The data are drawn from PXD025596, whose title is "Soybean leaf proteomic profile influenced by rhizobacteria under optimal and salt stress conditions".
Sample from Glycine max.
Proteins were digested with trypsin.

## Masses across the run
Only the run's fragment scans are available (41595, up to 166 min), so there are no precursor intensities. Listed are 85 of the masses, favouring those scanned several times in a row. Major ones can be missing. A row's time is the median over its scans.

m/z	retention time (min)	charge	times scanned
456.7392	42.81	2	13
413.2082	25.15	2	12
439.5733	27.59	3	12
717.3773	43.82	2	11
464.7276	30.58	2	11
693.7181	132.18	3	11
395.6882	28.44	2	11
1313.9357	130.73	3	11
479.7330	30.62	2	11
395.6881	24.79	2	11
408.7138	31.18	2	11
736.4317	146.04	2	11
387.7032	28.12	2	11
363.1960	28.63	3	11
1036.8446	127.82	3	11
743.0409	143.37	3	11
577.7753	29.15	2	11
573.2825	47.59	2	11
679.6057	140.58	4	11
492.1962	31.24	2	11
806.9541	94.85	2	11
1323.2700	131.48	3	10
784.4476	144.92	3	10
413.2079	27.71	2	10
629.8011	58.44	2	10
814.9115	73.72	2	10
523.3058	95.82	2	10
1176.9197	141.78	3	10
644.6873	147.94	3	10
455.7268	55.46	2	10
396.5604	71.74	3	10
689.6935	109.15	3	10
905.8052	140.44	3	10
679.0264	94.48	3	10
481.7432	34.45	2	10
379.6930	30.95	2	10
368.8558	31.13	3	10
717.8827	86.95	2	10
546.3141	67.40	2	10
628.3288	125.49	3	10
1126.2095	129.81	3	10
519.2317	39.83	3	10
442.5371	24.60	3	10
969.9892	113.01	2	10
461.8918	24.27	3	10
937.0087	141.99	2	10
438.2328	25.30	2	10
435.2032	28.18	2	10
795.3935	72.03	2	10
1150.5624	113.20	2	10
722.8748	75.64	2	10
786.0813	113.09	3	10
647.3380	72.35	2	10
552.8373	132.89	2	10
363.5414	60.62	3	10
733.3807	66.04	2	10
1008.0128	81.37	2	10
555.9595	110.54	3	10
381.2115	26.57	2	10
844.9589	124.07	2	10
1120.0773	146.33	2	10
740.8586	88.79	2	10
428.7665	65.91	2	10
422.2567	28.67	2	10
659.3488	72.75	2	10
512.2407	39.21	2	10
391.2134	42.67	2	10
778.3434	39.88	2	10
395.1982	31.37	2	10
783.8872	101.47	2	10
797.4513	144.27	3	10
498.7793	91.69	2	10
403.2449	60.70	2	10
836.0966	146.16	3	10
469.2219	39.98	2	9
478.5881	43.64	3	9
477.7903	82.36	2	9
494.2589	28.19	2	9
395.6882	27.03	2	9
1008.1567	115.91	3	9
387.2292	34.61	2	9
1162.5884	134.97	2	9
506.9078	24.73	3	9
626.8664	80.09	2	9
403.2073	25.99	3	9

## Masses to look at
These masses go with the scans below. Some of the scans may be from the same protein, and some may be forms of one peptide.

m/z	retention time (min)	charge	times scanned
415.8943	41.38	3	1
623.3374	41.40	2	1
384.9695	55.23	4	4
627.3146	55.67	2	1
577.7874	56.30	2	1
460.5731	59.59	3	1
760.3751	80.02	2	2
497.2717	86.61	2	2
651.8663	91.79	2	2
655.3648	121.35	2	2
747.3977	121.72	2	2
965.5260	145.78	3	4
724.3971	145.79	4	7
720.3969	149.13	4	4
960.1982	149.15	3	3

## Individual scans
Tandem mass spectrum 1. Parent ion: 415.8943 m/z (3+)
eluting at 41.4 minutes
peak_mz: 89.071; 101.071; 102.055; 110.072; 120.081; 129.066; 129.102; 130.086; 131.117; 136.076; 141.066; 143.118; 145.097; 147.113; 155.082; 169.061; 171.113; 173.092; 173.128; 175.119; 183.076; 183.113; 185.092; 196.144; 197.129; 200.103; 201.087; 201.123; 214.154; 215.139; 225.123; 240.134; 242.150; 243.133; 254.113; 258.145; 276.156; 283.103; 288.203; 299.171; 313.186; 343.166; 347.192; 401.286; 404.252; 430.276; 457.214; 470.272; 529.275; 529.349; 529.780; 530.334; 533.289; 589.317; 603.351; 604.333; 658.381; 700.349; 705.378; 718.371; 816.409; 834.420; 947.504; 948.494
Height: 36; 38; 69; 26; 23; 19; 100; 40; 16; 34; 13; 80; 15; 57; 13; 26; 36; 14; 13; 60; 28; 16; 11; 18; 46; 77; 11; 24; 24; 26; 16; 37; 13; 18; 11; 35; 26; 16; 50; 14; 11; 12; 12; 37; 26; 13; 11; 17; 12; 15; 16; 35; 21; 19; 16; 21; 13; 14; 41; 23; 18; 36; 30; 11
Assigned peaks: y1 +K = 147.113, y2 +E = 276.156, y3 +K = 404.252, y4 +E = 533.289, y5 +A = 604.333, y6 +T = 705.378, y7 +E = 834.420, y8 +I = 947.504, b2 +VA = 171.113, b3 +Q = 299.171, y1-H2O = 129.102, y1-NH3 = 130.086, y2-H2O = 258.145, y7-H2O = 816.409, y9-H2O++ = 529.275, a2 = 143.118, internal-AQI = 313.186, imm Q = 101.071, imm E = 102.055
Putative peptide: VAQIETAEKEK
Conf.: 99%
Source protein: T-complex protein 1 subunit beta (LOC100794780, I1LKU1)

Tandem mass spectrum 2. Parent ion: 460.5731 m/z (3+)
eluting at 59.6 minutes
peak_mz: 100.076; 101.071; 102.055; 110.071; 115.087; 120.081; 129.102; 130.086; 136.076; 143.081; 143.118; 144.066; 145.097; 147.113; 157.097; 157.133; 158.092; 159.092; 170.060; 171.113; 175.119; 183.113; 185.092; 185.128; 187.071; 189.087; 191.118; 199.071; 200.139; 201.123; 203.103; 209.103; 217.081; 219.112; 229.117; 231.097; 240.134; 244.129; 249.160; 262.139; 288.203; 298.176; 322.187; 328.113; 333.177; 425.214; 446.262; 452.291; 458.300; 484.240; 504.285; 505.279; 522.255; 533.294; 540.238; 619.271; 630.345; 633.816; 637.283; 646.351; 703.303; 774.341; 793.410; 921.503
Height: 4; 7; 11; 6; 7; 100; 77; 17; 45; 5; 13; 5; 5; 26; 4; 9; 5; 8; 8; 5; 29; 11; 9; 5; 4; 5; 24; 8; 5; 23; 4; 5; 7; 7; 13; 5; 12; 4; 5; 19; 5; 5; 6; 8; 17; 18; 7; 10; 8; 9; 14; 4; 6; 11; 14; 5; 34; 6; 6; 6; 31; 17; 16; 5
Assigned peaks: y1 +K = 147.113, y2 +D = 262.139, y3 +A = 333.177, y4 +I = 446.262, y5 +S = 533.294, y6 +P = 630.345, y7 +Y = 793.410, y8 +K = 921.503, y11++ +DTE = 633.816, b2 +ID = 229.117, y1-H2O = 129.102, y1-NH3 = 130.086, y2-H2O = 244.129, a2 = 201.123, internal-PSI = 298.176, internal-PSIAD = 484.240, internal-TEKY = 522.255, imm E = 102.055, imm Y = 136.076
Putative peptide: IDTEKYPSIADK
Conf.: 99%
Source protein: Thioredoxin domain-containing protein (LOC100500683, C6T2G9)

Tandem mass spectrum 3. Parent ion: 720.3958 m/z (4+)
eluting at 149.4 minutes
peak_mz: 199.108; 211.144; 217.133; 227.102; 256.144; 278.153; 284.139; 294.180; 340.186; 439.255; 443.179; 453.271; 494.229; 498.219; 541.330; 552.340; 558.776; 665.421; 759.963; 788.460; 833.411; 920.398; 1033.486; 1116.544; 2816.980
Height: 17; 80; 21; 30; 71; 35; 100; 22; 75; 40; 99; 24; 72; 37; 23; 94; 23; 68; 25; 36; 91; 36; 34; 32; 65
Assigned peaks: y2 +MK = 278.153, y4 +TD = 494.229, y7 +LPE = 833.411, y9 +PW = 1116.544, y9++ = 558.776, b2 +IP = 211.144, b4 +IE = 453.271, b5 +V = 552.340, b6 +L = 665.421, b14++ = 759.963, internal-PT = 199.108, internal-PE = 227.102, internal-PW-CO = 256.144, internal-PW = 284.139, internal-PIE = 340.186, internal-PIEV = 439.255, internal-PETD = 443.179
Putative peptide: IPIEVLLEATKPTLPFPWLPETDMK
Conf.: 90%
Source protein: Beta-amylase (BMY1, P10538)

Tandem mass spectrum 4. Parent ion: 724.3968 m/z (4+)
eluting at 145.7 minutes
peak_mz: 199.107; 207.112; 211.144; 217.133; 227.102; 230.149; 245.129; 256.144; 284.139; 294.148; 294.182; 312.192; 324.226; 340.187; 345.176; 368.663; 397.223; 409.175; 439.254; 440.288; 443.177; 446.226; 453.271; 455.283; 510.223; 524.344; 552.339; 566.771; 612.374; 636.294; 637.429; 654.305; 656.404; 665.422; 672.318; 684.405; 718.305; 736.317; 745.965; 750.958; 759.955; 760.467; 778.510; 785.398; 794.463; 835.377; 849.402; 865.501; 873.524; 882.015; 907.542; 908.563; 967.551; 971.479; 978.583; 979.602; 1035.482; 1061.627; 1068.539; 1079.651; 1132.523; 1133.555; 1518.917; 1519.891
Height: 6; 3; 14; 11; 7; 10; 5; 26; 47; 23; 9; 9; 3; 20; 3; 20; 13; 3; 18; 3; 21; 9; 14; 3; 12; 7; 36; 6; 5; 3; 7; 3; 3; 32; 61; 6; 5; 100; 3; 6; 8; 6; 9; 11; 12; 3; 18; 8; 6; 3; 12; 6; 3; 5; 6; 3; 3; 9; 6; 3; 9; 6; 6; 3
Against scan 3, this peptide measures about 16.00 Da heavier. Shared peaks include that scan's b2, b4, b5, b6 and b14++. Moved by the same mass, divided by the ion's charge: that scan's y4 to 510.223, y7 to 849.402, y9 to 1132.523, y9++ to 566.771.
Assigned peaks: y2 +M[Oxidation]K = 294.148, y3 +D = 409.175, y4 +T = 510.223, y6 +PE = 736.317, y6++ = 368.663, y7 +L = 849.402, y8 +W = 1035.482, y9 +P = 1132.523, y9++ = 566.771, b2 +IP = 211.144, b3 +I = 324.226, b4 +E = 453.271, b5 +V = 552.339, b6 +L = 665.422, b7 +L = 778.510, b8 +E = 907.542, b9 +A = 978.583, b14 = 1518.917, b14++ = 759.955, b16++ +PF = 882.015, y2-CH4SO = 230.149, y3-CH4SO = 345.176, y4-CH4SO = 446.226, y6-CH4SO = 672.318, y6-H2O = 718.305, y7-CH4SO = 785.398, y8-CH4SO = 971.479, y9-CH4SO = 1068.539, b10-H2O = 1061.627, b14-H2O++ = 750.958, a5 = 524.344, a6 = 637.429, internal-PT = 199.107, internal-PF-CO = 217.133, internal-PE = 227.102, internal-PF = 245.129, internal-PW-CO = 256.144, internal-PW = 284.139, internal-PTL-H2O = 294.182, internal-PTL = 312.192, internal-PIE = 340.187, internal-PWL = 397.223, internal-PIEV = 439.254, internal-KPTL = 440.288, internal-PETD = 443.177, internal-IEVL = 455.283
Putative peptide: IPIEVLLEATKPTLPFPWLPETDM[Oxidation]K
Conf.: 99%
Source protein: Beta-amylase (BMY1, P10538)

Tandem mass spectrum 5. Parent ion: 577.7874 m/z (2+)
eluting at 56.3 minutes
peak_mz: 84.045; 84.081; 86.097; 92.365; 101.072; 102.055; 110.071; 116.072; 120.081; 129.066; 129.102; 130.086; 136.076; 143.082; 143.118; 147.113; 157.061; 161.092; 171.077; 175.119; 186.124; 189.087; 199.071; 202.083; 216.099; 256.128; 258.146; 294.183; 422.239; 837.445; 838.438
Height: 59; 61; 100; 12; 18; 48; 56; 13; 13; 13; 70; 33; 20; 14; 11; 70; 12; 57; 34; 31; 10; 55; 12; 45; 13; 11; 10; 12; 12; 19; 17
Assigned peaks: y1 +K = 147.113, y2 +F = 294.183, y3 +Q = 422.239, y7 = 837.445, b2 +TS = 189.087, y1-H2O = 129.102, y1-NH3 = 130.086, b2-H2O = 171.077, a2 = 161.092, internal-SQ = 216.099, imm E-H2O = 84.045, imm K-NH3 = 84.081, imm L/I = 86.097, imm Q = 101.072, imm E = 102.055, imm F = 120.081
Putative peptide: TSESSQIQFK
Conf.: 99%
Source protein: DUF7895 domain-containing protein (LOC100779715, A0A0R0HTY7)

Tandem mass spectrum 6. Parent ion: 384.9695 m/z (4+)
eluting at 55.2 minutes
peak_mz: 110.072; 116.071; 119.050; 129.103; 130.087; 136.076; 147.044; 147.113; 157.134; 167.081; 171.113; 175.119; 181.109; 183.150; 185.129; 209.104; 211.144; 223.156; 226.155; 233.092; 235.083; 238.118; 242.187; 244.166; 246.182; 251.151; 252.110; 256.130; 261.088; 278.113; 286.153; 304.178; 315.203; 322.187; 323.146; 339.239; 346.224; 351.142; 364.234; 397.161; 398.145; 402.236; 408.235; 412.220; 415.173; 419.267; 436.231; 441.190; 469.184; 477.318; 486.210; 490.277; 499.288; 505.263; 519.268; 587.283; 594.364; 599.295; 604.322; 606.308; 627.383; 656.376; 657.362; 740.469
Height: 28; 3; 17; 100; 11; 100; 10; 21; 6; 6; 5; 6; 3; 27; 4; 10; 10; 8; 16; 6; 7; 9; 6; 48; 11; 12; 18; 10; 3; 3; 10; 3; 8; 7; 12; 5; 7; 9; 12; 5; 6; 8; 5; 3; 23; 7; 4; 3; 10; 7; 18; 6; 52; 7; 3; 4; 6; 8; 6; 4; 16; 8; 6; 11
Assigned peaks: y1 +K = 147.113, y2 +P = 244.166, y3 +A = 315.203, y4 +S = 402.236, y5 +P = 499.288, y6 +K = 627.383, y7 +L = 740.469, y8++ +P = 419.267, b2 +YN = 278.113, b3 +H = 415.173, b4 +A = 486.210, b5 +I = 599.295, y1-H2O = 129.103, y1-NH3 = 130.087, y2-H2O = 226.155, b2-NH3 = 261.088, b3-H2O = 397.161, b3-NH3 = 398.145, b4-NH3 = 469.184, internal-AI-CO = 157.134, internal-HA-CO = 181.109, internal-PL-CO = 183.150, internal-AI = 185.129, internal-HA = 209.104, internal-PL = 211.144, internal-PSA-H2O = 238.118, internal-LK = 242.187, internal-NH = 252.110, internal-PSA = 256.130, internal-HAI = 322.187, internal-NHA = 323.146, internal-PLK = 339.239, internal-NHAI = 436.231, internal-PLKPSA = 594.364, imm H = 110.072, imm Y = 136.076
Putative peptide: YNHAITPLKPSAPK
Conf.: 99%
Source protein: Beta-amylase (BMY1, P10538)

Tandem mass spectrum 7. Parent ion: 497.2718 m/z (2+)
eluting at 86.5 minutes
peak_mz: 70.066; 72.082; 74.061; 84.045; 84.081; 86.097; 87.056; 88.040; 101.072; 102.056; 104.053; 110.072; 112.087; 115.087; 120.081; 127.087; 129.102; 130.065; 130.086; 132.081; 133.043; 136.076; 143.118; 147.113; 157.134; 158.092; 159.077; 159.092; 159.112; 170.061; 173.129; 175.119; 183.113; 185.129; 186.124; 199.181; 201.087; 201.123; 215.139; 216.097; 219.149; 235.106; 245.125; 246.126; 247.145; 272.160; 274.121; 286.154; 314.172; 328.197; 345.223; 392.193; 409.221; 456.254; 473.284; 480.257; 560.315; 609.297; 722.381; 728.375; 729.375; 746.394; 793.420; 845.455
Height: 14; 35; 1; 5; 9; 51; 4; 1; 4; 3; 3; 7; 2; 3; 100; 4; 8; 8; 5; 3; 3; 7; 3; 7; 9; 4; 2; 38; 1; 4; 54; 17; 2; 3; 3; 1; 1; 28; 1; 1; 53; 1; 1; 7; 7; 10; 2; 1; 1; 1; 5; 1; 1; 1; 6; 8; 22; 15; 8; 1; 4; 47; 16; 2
Assigned peaks: y1 +R = 175.119, y3 +FS = 409.221, y4 +A = 480.257, y5 +E = 609.297, y6 +I = 722.381, y7 +A = 793.420, b2 +SL = 201.123, b3 +A = 272.160, y1-NH3 = 158.092, y2-NH3 = 245.125, y3-NH3 = 392.193, b2-H2O = 183.113, a2 = 173.129, internal-LA-CO = 157.134, internal-LA = 185.129, internal-EA = 201.087, internal-FS = 235.106, internal-AIE = 314.172, imm E-H2O = 84.045, imm L/I = 86.097, imm E = 102.056, imm R-NH3 = 112.087, imm F = 120.081
Putative peptide: SLAIEAFSR
Conf.: 99%
Source protein: T-complex protein 1 subunit beta (LOC100794780, I1LKU1)
Probably co-isolated: FVWSQGIR/2 at m/z 496.77, with b2 = 247.145, y3 = 345.223, y4 = 473.284, y5 = 560.315, y6 = 746.394

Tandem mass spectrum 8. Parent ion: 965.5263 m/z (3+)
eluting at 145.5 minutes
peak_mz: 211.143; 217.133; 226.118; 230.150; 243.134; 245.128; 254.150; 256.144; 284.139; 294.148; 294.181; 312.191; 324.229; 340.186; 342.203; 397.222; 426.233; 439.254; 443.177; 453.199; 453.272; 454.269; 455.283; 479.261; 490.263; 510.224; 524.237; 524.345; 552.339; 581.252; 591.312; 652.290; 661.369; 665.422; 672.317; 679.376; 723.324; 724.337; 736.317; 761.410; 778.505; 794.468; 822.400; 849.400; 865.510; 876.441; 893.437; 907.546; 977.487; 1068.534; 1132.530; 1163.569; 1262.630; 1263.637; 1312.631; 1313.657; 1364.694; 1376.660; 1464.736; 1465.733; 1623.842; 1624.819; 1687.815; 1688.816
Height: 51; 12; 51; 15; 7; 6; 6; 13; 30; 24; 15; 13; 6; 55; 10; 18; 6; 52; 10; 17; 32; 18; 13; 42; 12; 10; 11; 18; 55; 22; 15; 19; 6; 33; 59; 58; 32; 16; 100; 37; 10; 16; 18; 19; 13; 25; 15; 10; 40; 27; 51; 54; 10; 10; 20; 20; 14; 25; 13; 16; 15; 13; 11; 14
The same neutral mass as scan 4, at another charge and at about the same time. The peaks in common include that scan's b6, b7, b8, y2, y4, y6, y7 and y9.
Assigned peaks: y2 +M[Oxidation]K = 294.148, y4 +TD = 510.224, y6 +PE = 736.317, y7 +L = 849.400, y9 +PW = 1132.530, y11 +PF = 1376.660, b2 +IP = 211.143, b3 +I = 324.229, b4 +E = 453.272, b5 +V = 552.339, b6 +L = 665.422, b7 +L = 778.505, b8 +E = 907.546, y2-CH4SO = 230.150, y6-CH4SO = 672.317, y9-CH4SO = 1068.534, y14-CH4SO = 1623.842, a5 = 524.345, internal-PTL-H2O = 294.181, internal-PTL = 312.191, internal-PIE = 340.186, internal-IEV = 342.203, internal-PWL = 397.222, internal-PIEV = 439.254, internal-PETD = 443.177, internal-IEVL = 455.283
Putative peptide: IPIEVLLEATKPTLPFPWLPETDM[Oxidation]K
Conf.: 99%
Source protein: Beta-amylase (BMY1, P10538)

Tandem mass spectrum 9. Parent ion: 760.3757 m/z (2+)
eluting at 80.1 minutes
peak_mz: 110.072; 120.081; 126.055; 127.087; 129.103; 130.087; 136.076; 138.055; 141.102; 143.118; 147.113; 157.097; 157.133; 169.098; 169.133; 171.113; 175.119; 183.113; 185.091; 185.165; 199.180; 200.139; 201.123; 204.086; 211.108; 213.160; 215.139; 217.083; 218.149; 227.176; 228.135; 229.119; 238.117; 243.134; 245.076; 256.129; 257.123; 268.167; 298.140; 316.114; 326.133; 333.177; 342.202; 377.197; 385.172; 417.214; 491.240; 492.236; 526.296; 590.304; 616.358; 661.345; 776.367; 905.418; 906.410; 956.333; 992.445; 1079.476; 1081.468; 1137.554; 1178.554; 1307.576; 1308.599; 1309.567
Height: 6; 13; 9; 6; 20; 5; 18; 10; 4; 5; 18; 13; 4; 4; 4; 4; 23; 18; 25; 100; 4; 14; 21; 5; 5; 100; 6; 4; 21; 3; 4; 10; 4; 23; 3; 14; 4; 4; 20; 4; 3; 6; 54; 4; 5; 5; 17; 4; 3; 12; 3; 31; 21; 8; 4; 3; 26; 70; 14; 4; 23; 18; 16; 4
Assigned peaks: y1 +R = 175.119, y3 +MA = 377.197, y4 +N = 491.240, y5 +V = 590.304, y6 +A = 661.345, y7 +D = 776.367, y8 +E = 905.418, y9 +S = 992.445, y10 +S = 1079.476, y11 +V = 1178.554, y12 +E = 1307.576, b2 +VL = 213.160, b3 +E = 342.202, a2 = 185.165, internal-AV-CO = 143.118, internal-AV = 171.113, internal-EV-CO = 201.123, internal-EV-H2O = 211.108, internal-LE-CO = 215.139, internal-SE = 217.083, internal-EV = 229.119, internal-LE = 243.134, internal-ED = 245.076, internal-EDA = 316.114
Putative peptide: VLEVSSEDAVNMAR
Conf.: 99%
Source protein: Cysteine synthase (LOC100806420, I1L6I6)

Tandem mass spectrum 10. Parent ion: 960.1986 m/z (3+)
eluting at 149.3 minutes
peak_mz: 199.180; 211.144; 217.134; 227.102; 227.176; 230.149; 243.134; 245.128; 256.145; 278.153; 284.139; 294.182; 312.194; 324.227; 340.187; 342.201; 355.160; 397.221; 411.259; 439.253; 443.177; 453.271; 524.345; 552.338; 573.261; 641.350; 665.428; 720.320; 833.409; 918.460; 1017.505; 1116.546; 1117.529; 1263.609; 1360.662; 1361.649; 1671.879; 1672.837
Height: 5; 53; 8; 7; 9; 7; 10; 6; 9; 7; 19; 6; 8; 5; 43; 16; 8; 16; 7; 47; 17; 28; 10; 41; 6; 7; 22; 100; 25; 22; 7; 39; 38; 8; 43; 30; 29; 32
The same neutral mass as scan 3, at another charge and at about the same time. The peaks in common include that scan's b2, b4, b5, b6, y2, y7 and y9.
Assigned peaks: y2 +MK = 278.153, y6 = 720.320, y7 +L = 833.409, y9 +PW = 1116.546, y10 +F = 1263.609, y11 +P = 1360.662, b2 +IP = 211.144, b3 +I = 324.227, b4 +E = 453.271, b5 +V = 552.338, b6 +L = 665.428, a5 = 524.345, internal-LL-CO = 199.180, internal-PF-CO = 217.134, internal-PE = 227.102, internal-LL = 227.176, internal-TK = 230.149, internal-IE = 243.134, internal-PF = 245.128, internal-PW-CO = 256.145, internal-PW = 284.139, internal-PTL-H2O = 294.182, internal-PTL = 312.194, internal-PIE = 340.187, internal-IEV = 342.201, internal-PWL = 397.221, internal-PIEV = 439.253, internal-PETD = 443.177
Putative peptide: IPIEVLLEATKPTLPFPWLPETDMK
Conf.: 90%
Source protein: Beta-amylase (BMY1, P10538)

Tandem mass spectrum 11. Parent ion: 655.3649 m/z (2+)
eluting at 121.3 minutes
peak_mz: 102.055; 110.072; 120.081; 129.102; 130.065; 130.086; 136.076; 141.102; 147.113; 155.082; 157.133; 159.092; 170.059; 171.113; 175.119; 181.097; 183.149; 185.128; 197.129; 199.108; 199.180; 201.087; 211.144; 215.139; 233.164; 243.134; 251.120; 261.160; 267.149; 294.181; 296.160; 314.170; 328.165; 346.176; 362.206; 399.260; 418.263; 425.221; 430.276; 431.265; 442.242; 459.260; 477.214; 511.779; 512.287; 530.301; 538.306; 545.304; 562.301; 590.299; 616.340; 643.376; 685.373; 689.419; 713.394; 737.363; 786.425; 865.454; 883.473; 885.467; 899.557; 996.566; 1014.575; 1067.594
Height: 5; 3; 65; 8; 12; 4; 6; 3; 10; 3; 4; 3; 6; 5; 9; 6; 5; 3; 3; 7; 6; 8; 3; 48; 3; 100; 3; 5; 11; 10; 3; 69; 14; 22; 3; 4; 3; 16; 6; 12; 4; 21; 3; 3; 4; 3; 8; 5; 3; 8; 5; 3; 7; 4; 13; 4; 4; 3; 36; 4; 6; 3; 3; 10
Assigned peaks: y1 +K = 147.113, y2 +F = 294.181, y3 +M = 425.221, y4 +I = 538.306, y5 +F = 685.373, y6 +T = 786.425, y7 +P = 883.473, y7++ = 442.242, y8 +L = 996.566, y9 +A = 1067.594, b2 +IE = 243.134, b3 +A = 314.170, y1-H2O = 129.102, y1-NH3 = 130.086, b3-H2O = 296.160, a2 = 215.139, internal-AL-CO = 157.133, internal-PT-CO = 171.113, internal-PT-H2O = 181.097, internal-LP-CO = 183.149, internal-AL = 185.128, internal-PT = 199.108, internal-EA = 201.087, internal-LP = 211.144, internal-FI-CO = 233.164, internal-FI = 261.160, internal-PTF-H2O = 328.165, internal-PTF = 346.176, internal-TFI = 362.206, internal-LPTF = 459.260, internal-PTFIM = 590.299, internal-PTFIMF = 737.363, imm E = 102.055, imm F = 120.081
Putative peptide: IEALPTFIMFK
Conf.: 99%
Source protein: Thioredoxin domain-containing protein (LOC100500683, C6T2G9)
Probably co-isolated: FFDPLSLAGTIK/2 at m/z 654.86, with y4 = 418.263, y7 = 689.419, y9 = 899.557, y10 = 1014.575

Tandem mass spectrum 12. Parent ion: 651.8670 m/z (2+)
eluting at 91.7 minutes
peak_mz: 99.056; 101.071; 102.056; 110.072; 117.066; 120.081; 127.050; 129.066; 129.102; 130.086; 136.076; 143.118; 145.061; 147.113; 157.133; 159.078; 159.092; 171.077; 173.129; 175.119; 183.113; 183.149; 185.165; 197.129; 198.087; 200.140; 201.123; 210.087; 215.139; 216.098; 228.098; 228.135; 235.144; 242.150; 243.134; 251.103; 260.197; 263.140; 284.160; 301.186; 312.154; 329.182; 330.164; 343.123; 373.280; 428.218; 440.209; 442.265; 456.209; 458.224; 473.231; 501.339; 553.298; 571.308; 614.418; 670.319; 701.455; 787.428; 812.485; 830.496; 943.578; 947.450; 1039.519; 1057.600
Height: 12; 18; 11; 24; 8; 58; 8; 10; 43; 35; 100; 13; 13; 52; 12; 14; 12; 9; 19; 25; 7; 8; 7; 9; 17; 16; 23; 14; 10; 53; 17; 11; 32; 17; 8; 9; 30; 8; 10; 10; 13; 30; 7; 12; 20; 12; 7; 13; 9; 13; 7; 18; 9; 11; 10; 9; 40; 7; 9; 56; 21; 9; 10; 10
Assigned peaks: y1 +K = 147.113, y2 +I = 260.197, y3 +I = 373.280, y4 +Q = 501.339, y5 +I = 614.418, y6 +S = 701.455, y7 +E = 830.496, y8 +L = 943.578, b2 +GS = 145.061, b5 +TNL = 473.231, y1-H2O = 129.102, y1-NH3 = 130.086, y7-H2O = 812.485, b2-H2O = 127.050, b3-H2O = 228.098, b4-NH3 = 343.123, b5-NH3 = 456.209, a2 = 117.066, internal-LES-H2O = 312.154, internal-TNL = 329.182, internal-LES = 330.164, internal-SIQI = 442.265, internal-TNLE = 458.224, imm Q = 101.071, imm E = 102.056
Putative peptide: GSTNLESIQIIK
Conf.: 99%
Source protein: T-complex protein 1 subunit beta (LOC100794780, I1LKU1)

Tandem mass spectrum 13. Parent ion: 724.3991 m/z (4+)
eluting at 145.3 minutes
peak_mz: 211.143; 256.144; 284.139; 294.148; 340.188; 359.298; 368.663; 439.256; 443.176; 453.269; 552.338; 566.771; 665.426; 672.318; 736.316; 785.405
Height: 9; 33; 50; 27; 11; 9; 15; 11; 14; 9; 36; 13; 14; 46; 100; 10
Same precursor as scan 4 and at about the same time. Recurring here: that scan's b2, b4, b5, b6, y2, y6, y6++ and y9++.
Assigned peaks: y2 +M[Oxidation]K = 294.148, y6 = 736.316, y6++ = 368.663, y9++ +PWL = 566.771, b2 +IP = 211.143, b4 +IE = 453.269, b5 +V = 552.338, b6 +L = 665.426, y6-CH4SO = 672.318, y7-CH4SO = 785.405, internal-PW-CO = 256.144, internal-PW = 284.139, internal-PIE = 340.188, internal-PIEV = 439.256, internal-PETD = 443.176
Putative peptide: IPIEVLLEATKPTLPFPWLPETDM[Oxidation]K
Conf.: 90%
Source protein: Beta-amylase (BMY1, P10538)

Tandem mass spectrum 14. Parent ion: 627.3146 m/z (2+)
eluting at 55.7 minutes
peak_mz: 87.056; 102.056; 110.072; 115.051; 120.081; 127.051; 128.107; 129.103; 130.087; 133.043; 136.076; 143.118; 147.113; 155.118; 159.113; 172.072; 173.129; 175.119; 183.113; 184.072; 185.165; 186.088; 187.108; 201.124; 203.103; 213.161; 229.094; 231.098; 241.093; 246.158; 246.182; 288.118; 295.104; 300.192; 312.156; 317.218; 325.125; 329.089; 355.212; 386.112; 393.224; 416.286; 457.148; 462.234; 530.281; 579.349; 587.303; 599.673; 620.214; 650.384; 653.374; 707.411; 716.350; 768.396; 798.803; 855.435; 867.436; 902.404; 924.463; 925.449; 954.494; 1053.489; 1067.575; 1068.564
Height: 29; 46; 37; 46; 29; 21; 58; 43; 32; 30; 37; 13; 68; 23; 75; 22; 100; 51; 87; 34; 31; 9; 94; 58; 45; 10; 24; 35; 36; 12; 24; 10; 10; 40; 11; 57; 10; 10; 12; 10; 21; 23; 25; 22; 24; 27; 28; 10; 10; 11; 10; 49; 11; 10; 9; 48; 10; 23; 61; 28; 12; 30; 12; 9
Assigned peaks: y1 +K = 147.113, y2 +V = 246.182, y3 +A = 317.218, y4 +V = 416.286, y5 +Y = 579.349, y6 +A = 650.384, y7 +G = 707.411, y8 +C[Carbamidomethyl] = 867.436, y9 +G = 924.463, y10 +E = 1053.489, b2 +VT = 201.124, y1-H2O = 129.103, y1-NH3 = 130.087, y3-NH3 = 300.192, b2-H2O = 183.113, b3-H2O = 312.156, a2 = 173.129, internal-TEG = 288.118, imm E = 102.056, imm C(cam) = 133.043, imm Y = 136.076
Putative peptide: VTEGC[Carbamidomethyl]GAYVAVK
Conf.: 99%
Source protein: Cysteine synthase (LOC100806420, I1L6I6)

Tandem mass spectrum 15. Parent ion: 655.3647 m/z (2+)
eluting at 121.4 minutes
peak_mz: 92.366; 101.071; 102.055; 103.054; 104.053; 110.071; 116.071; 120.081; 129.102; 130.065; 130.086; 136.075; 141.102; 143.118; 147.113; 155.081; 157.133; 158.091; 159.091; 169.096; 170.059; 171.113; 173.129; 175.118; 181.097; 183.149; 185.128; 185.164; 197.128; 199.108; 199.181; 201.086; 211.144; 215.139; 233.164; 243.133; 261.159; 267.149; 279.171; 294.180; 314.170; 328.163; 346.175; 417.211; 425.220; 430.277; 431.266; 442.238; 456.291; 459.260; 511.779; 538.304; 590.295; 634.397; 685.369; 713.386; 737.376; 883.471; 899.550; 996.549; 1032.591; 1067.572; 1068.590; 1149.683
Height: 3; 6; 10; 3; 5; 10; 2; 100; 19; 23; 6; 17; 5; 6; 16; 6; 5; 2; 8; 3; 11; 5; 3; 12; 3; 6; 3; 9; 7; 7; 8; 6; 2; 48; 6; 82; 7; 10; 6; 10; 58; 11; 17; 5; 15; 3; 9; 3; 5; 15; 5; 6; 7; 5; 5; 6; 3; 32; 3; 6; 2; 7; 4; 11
Same precursor as scan 11 and at about the same time. Shared peaks include scan 11's y1, y2, y3, y4, y5, y7, y7++ and y8.
Assigned peaks: y1 +K = 147.113, y2 +F = 294.180, y3 +M = 425.220, y4 +I = 538.304, y5 +F = 685.369, y7 +PT = 883.471, y7++ = 442.238, y8 +L = 996.549, b2 +IE = 243.133, b3 +A = 314.170, y1-H2O = 129.102, y1-NH3 = 130.086, a2 = 215.139, internal-AL-CO = 157.133, internal-PT-CO = 171.113, internal-PT-H2O = 181.097, internal-LP-CO = 183.149, internal-AL = 185.128, internal-PT = 199.108, internal-EA = 201.086, internal-LP = 211.144, internal-FI-CO = 233.164, internal-FI = 261.159, internal-PTF-H2O = 328.163, internal-PTF = 346.175, internal-LPTF = 459.260, internal-PTFIM = 590.295, imm E = 102.055, imm M = 104.053, imm F = 120.081
Putative peptide: IEALPTFIMFK
Conf.: 99%
Source protein: Thioredoxin domain-containing protein (LOC100500683, C6T2G9)

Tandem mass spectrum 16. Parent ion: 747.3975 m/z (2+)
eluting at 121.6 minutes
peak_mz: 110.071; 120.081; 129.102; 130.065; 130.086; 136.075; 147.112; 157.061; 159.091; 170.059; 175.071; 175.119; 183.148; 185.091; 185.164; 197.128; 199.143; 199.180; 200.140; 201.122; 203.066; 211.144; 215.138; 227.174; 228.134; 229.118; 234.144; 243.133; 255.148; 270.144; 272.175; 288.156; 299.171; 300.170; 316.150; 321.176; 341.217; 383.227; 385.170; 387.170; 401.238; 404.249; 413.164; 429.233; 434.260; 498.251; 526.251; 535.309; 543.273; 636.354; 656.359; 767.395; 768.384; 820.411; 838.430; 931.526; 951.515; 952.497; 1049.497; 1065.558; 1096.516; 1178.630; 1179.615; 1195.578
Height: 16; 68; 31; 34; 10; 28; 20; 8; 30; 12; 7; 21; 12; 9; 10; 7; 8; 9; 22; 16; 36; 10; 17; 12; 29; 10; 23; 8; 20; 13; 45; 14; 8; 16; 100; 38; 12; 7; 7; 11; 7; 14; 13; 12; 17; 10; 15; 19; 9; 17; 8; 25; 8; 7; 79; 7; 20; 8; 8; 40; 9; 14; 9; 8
Assigned peaks: y1 +K = 147.112, y2 +S = 234.144, y3 +S = 321.176, y4 +L = 434.260, y5 +T = 535.309, y6 +T = 636.354, y7 +M = 767.395, y8 +A = 838.430, y9 +I = 951.515, y10 +N = 1065.558, b2 +SD = 203.066, b3 +L = 316.150, b4 +L = 429.233, b5 +N = 543.273, b6 +I = 656.359, y1-H2O = 129.102, y1-NH3 = 130.086, b5-NH3 = 526.251, a2 = 175.071, a3 = 288.156, a4 = 401.238, internal-TL-H2O = 197.128, internal-LL-CO = 199.180, internal-LN-CO = 200.140, internal-LS = 201.122, internal-TL = 215.138, internal-LL = 227.174, internal-LN = 228.134, internal-DL = 229.118, internal-NIA = 299.171, internal-LLN = 341.217
Putative peptide: SDLLNIAMTTLSSK
Conf.: 99%
Source protein: T-complex protein 1 subunit beta (LOC100794780, I1LKU1)

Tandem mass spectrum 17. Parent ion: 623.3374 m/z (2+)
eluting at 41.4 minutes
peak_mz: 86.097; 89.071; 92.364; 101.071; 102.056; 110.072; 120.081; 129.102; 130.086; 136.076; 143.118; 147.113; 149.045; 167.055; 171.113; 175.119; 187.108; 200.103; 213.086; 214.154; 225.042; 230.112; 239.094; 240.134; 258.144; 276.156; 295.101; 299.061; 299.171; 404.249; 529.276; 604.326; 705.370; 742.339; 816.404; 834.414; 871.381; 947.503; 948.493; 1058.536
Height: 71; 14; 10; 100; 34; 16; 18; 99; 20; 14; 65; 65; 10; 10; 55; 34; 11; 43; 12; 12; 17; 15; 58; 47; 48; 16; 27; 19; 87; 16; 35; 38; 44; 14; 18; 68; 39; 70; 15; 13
Same neutral mass as scan 1, in a different charge state and at about the same time. The peaks in common include that scan's b3, y1, y2, y3, y5, y6, y7 and y8.
Assigned peaks: y1 +K = 147.113, y2 +E = 276.156, y3 +K = 404.249, y5 +AE = 604.326, y6 +T = 705.370, y7 +E = 834.414, y8 +I = 947.503, b2 +VA = 171.113, b3 +Q = 299.171, y1-H2O = 129.102, y1-NH3 = 130.086, y2-H2O = 258.144, y7-H2O = 816.404, y9-NH3 = 1058.536, y9-H2O++ = 529.276, a2 = 143.118, internal-AQ = 200.103, imm L/I = 86.097, imm Q = 101.071, imm E = 102.056
Putative peptide: VAQIETAEKEK
Conf.: 99%
Source protein: T-complex protein 1 subunit beta (LOC100794780, I1LKU1)

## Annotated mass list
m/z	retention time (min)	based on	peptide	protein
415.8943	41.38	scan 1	VAQIETAEKEK	T-complex protein 1 subunit beta (I1LKU1)
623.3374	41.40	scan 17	VAQIETAEKEK	T-complex protein 1 subunit beta (I1LKU1)
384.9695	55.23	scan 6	YNHAITPLKPSAPK	BMY1
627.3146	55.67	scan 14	VTEGC[Carbamidomethyl]GAYVAVK	Cysteine synthase (I1L6I6)
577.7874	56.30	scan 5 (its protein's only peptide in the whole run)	TSESSQIQFK	DUF7895 domain-containing protein (A0A0R0HTY7) (rests on one peptide)
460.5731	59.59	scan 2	IDTEKYPSIADK	Thioredoxin domain-containing protein (C6T2G9)
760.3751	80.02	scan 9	VLEVSSEDAVNMAR	Cysteine synthase (I1L6I6)
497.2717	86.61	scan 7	SLAIEAFSR	T-complex protein 1 subunit beta (I1LKU1)
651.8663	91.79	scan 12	GSTNLESIQIIK	T-complex protein 1 subunit beta (I1LKU1)
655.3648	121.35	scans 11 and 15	IEALPTFIMFK	Thioredoxin domain-containing protein (C6T2G9)
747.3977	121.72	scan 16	SDLLNIAMTTLSSK	T-complex protein 1 subunit beta (I1LKU1)
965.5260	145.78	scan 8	IPIEVLLEATKPTLPFPWLPETDM[Oxidation]K	BMY1
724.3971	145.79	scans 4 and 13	IPIEVLLEATKPTLPFPWLPETDM[Oxidation]K	BMY1
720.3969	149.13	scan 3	IPIEVLLEATKPTLPFPWLPETDMK	BMY1
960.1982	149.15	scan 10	IPIEVLLEATKPTLPFPWLPETDMK	BMY1

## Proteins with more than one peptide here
- Scans 1, 7, 12, 16 and 17: 4 peptides of T-complex protein 1 subunit beta (LOC100794780, I1LKU1). These scans cover residues 152-165, 187-198, 259-269 and 428-436 of its 527 residues.
- Scans 2, 11 and 15: 2 peptides of Thioredoxin domain-containing protein (LOC100500683, C6T2G9). These scans cover residues 122-133 and 136-146 of its 175 residues.
- Scans 3, 4, 6, 8, 10 and 13: 2 peptides of Beta-amylase (BMY1, P10538). These scans cover residues 455-493 of its 496 residues.
- Scans 9 and 14: 2 peptides of Cysteine synthase (LOC100806420, I1L6I6). These scans cover residues 73-84 and 292-305 of its 373 residues.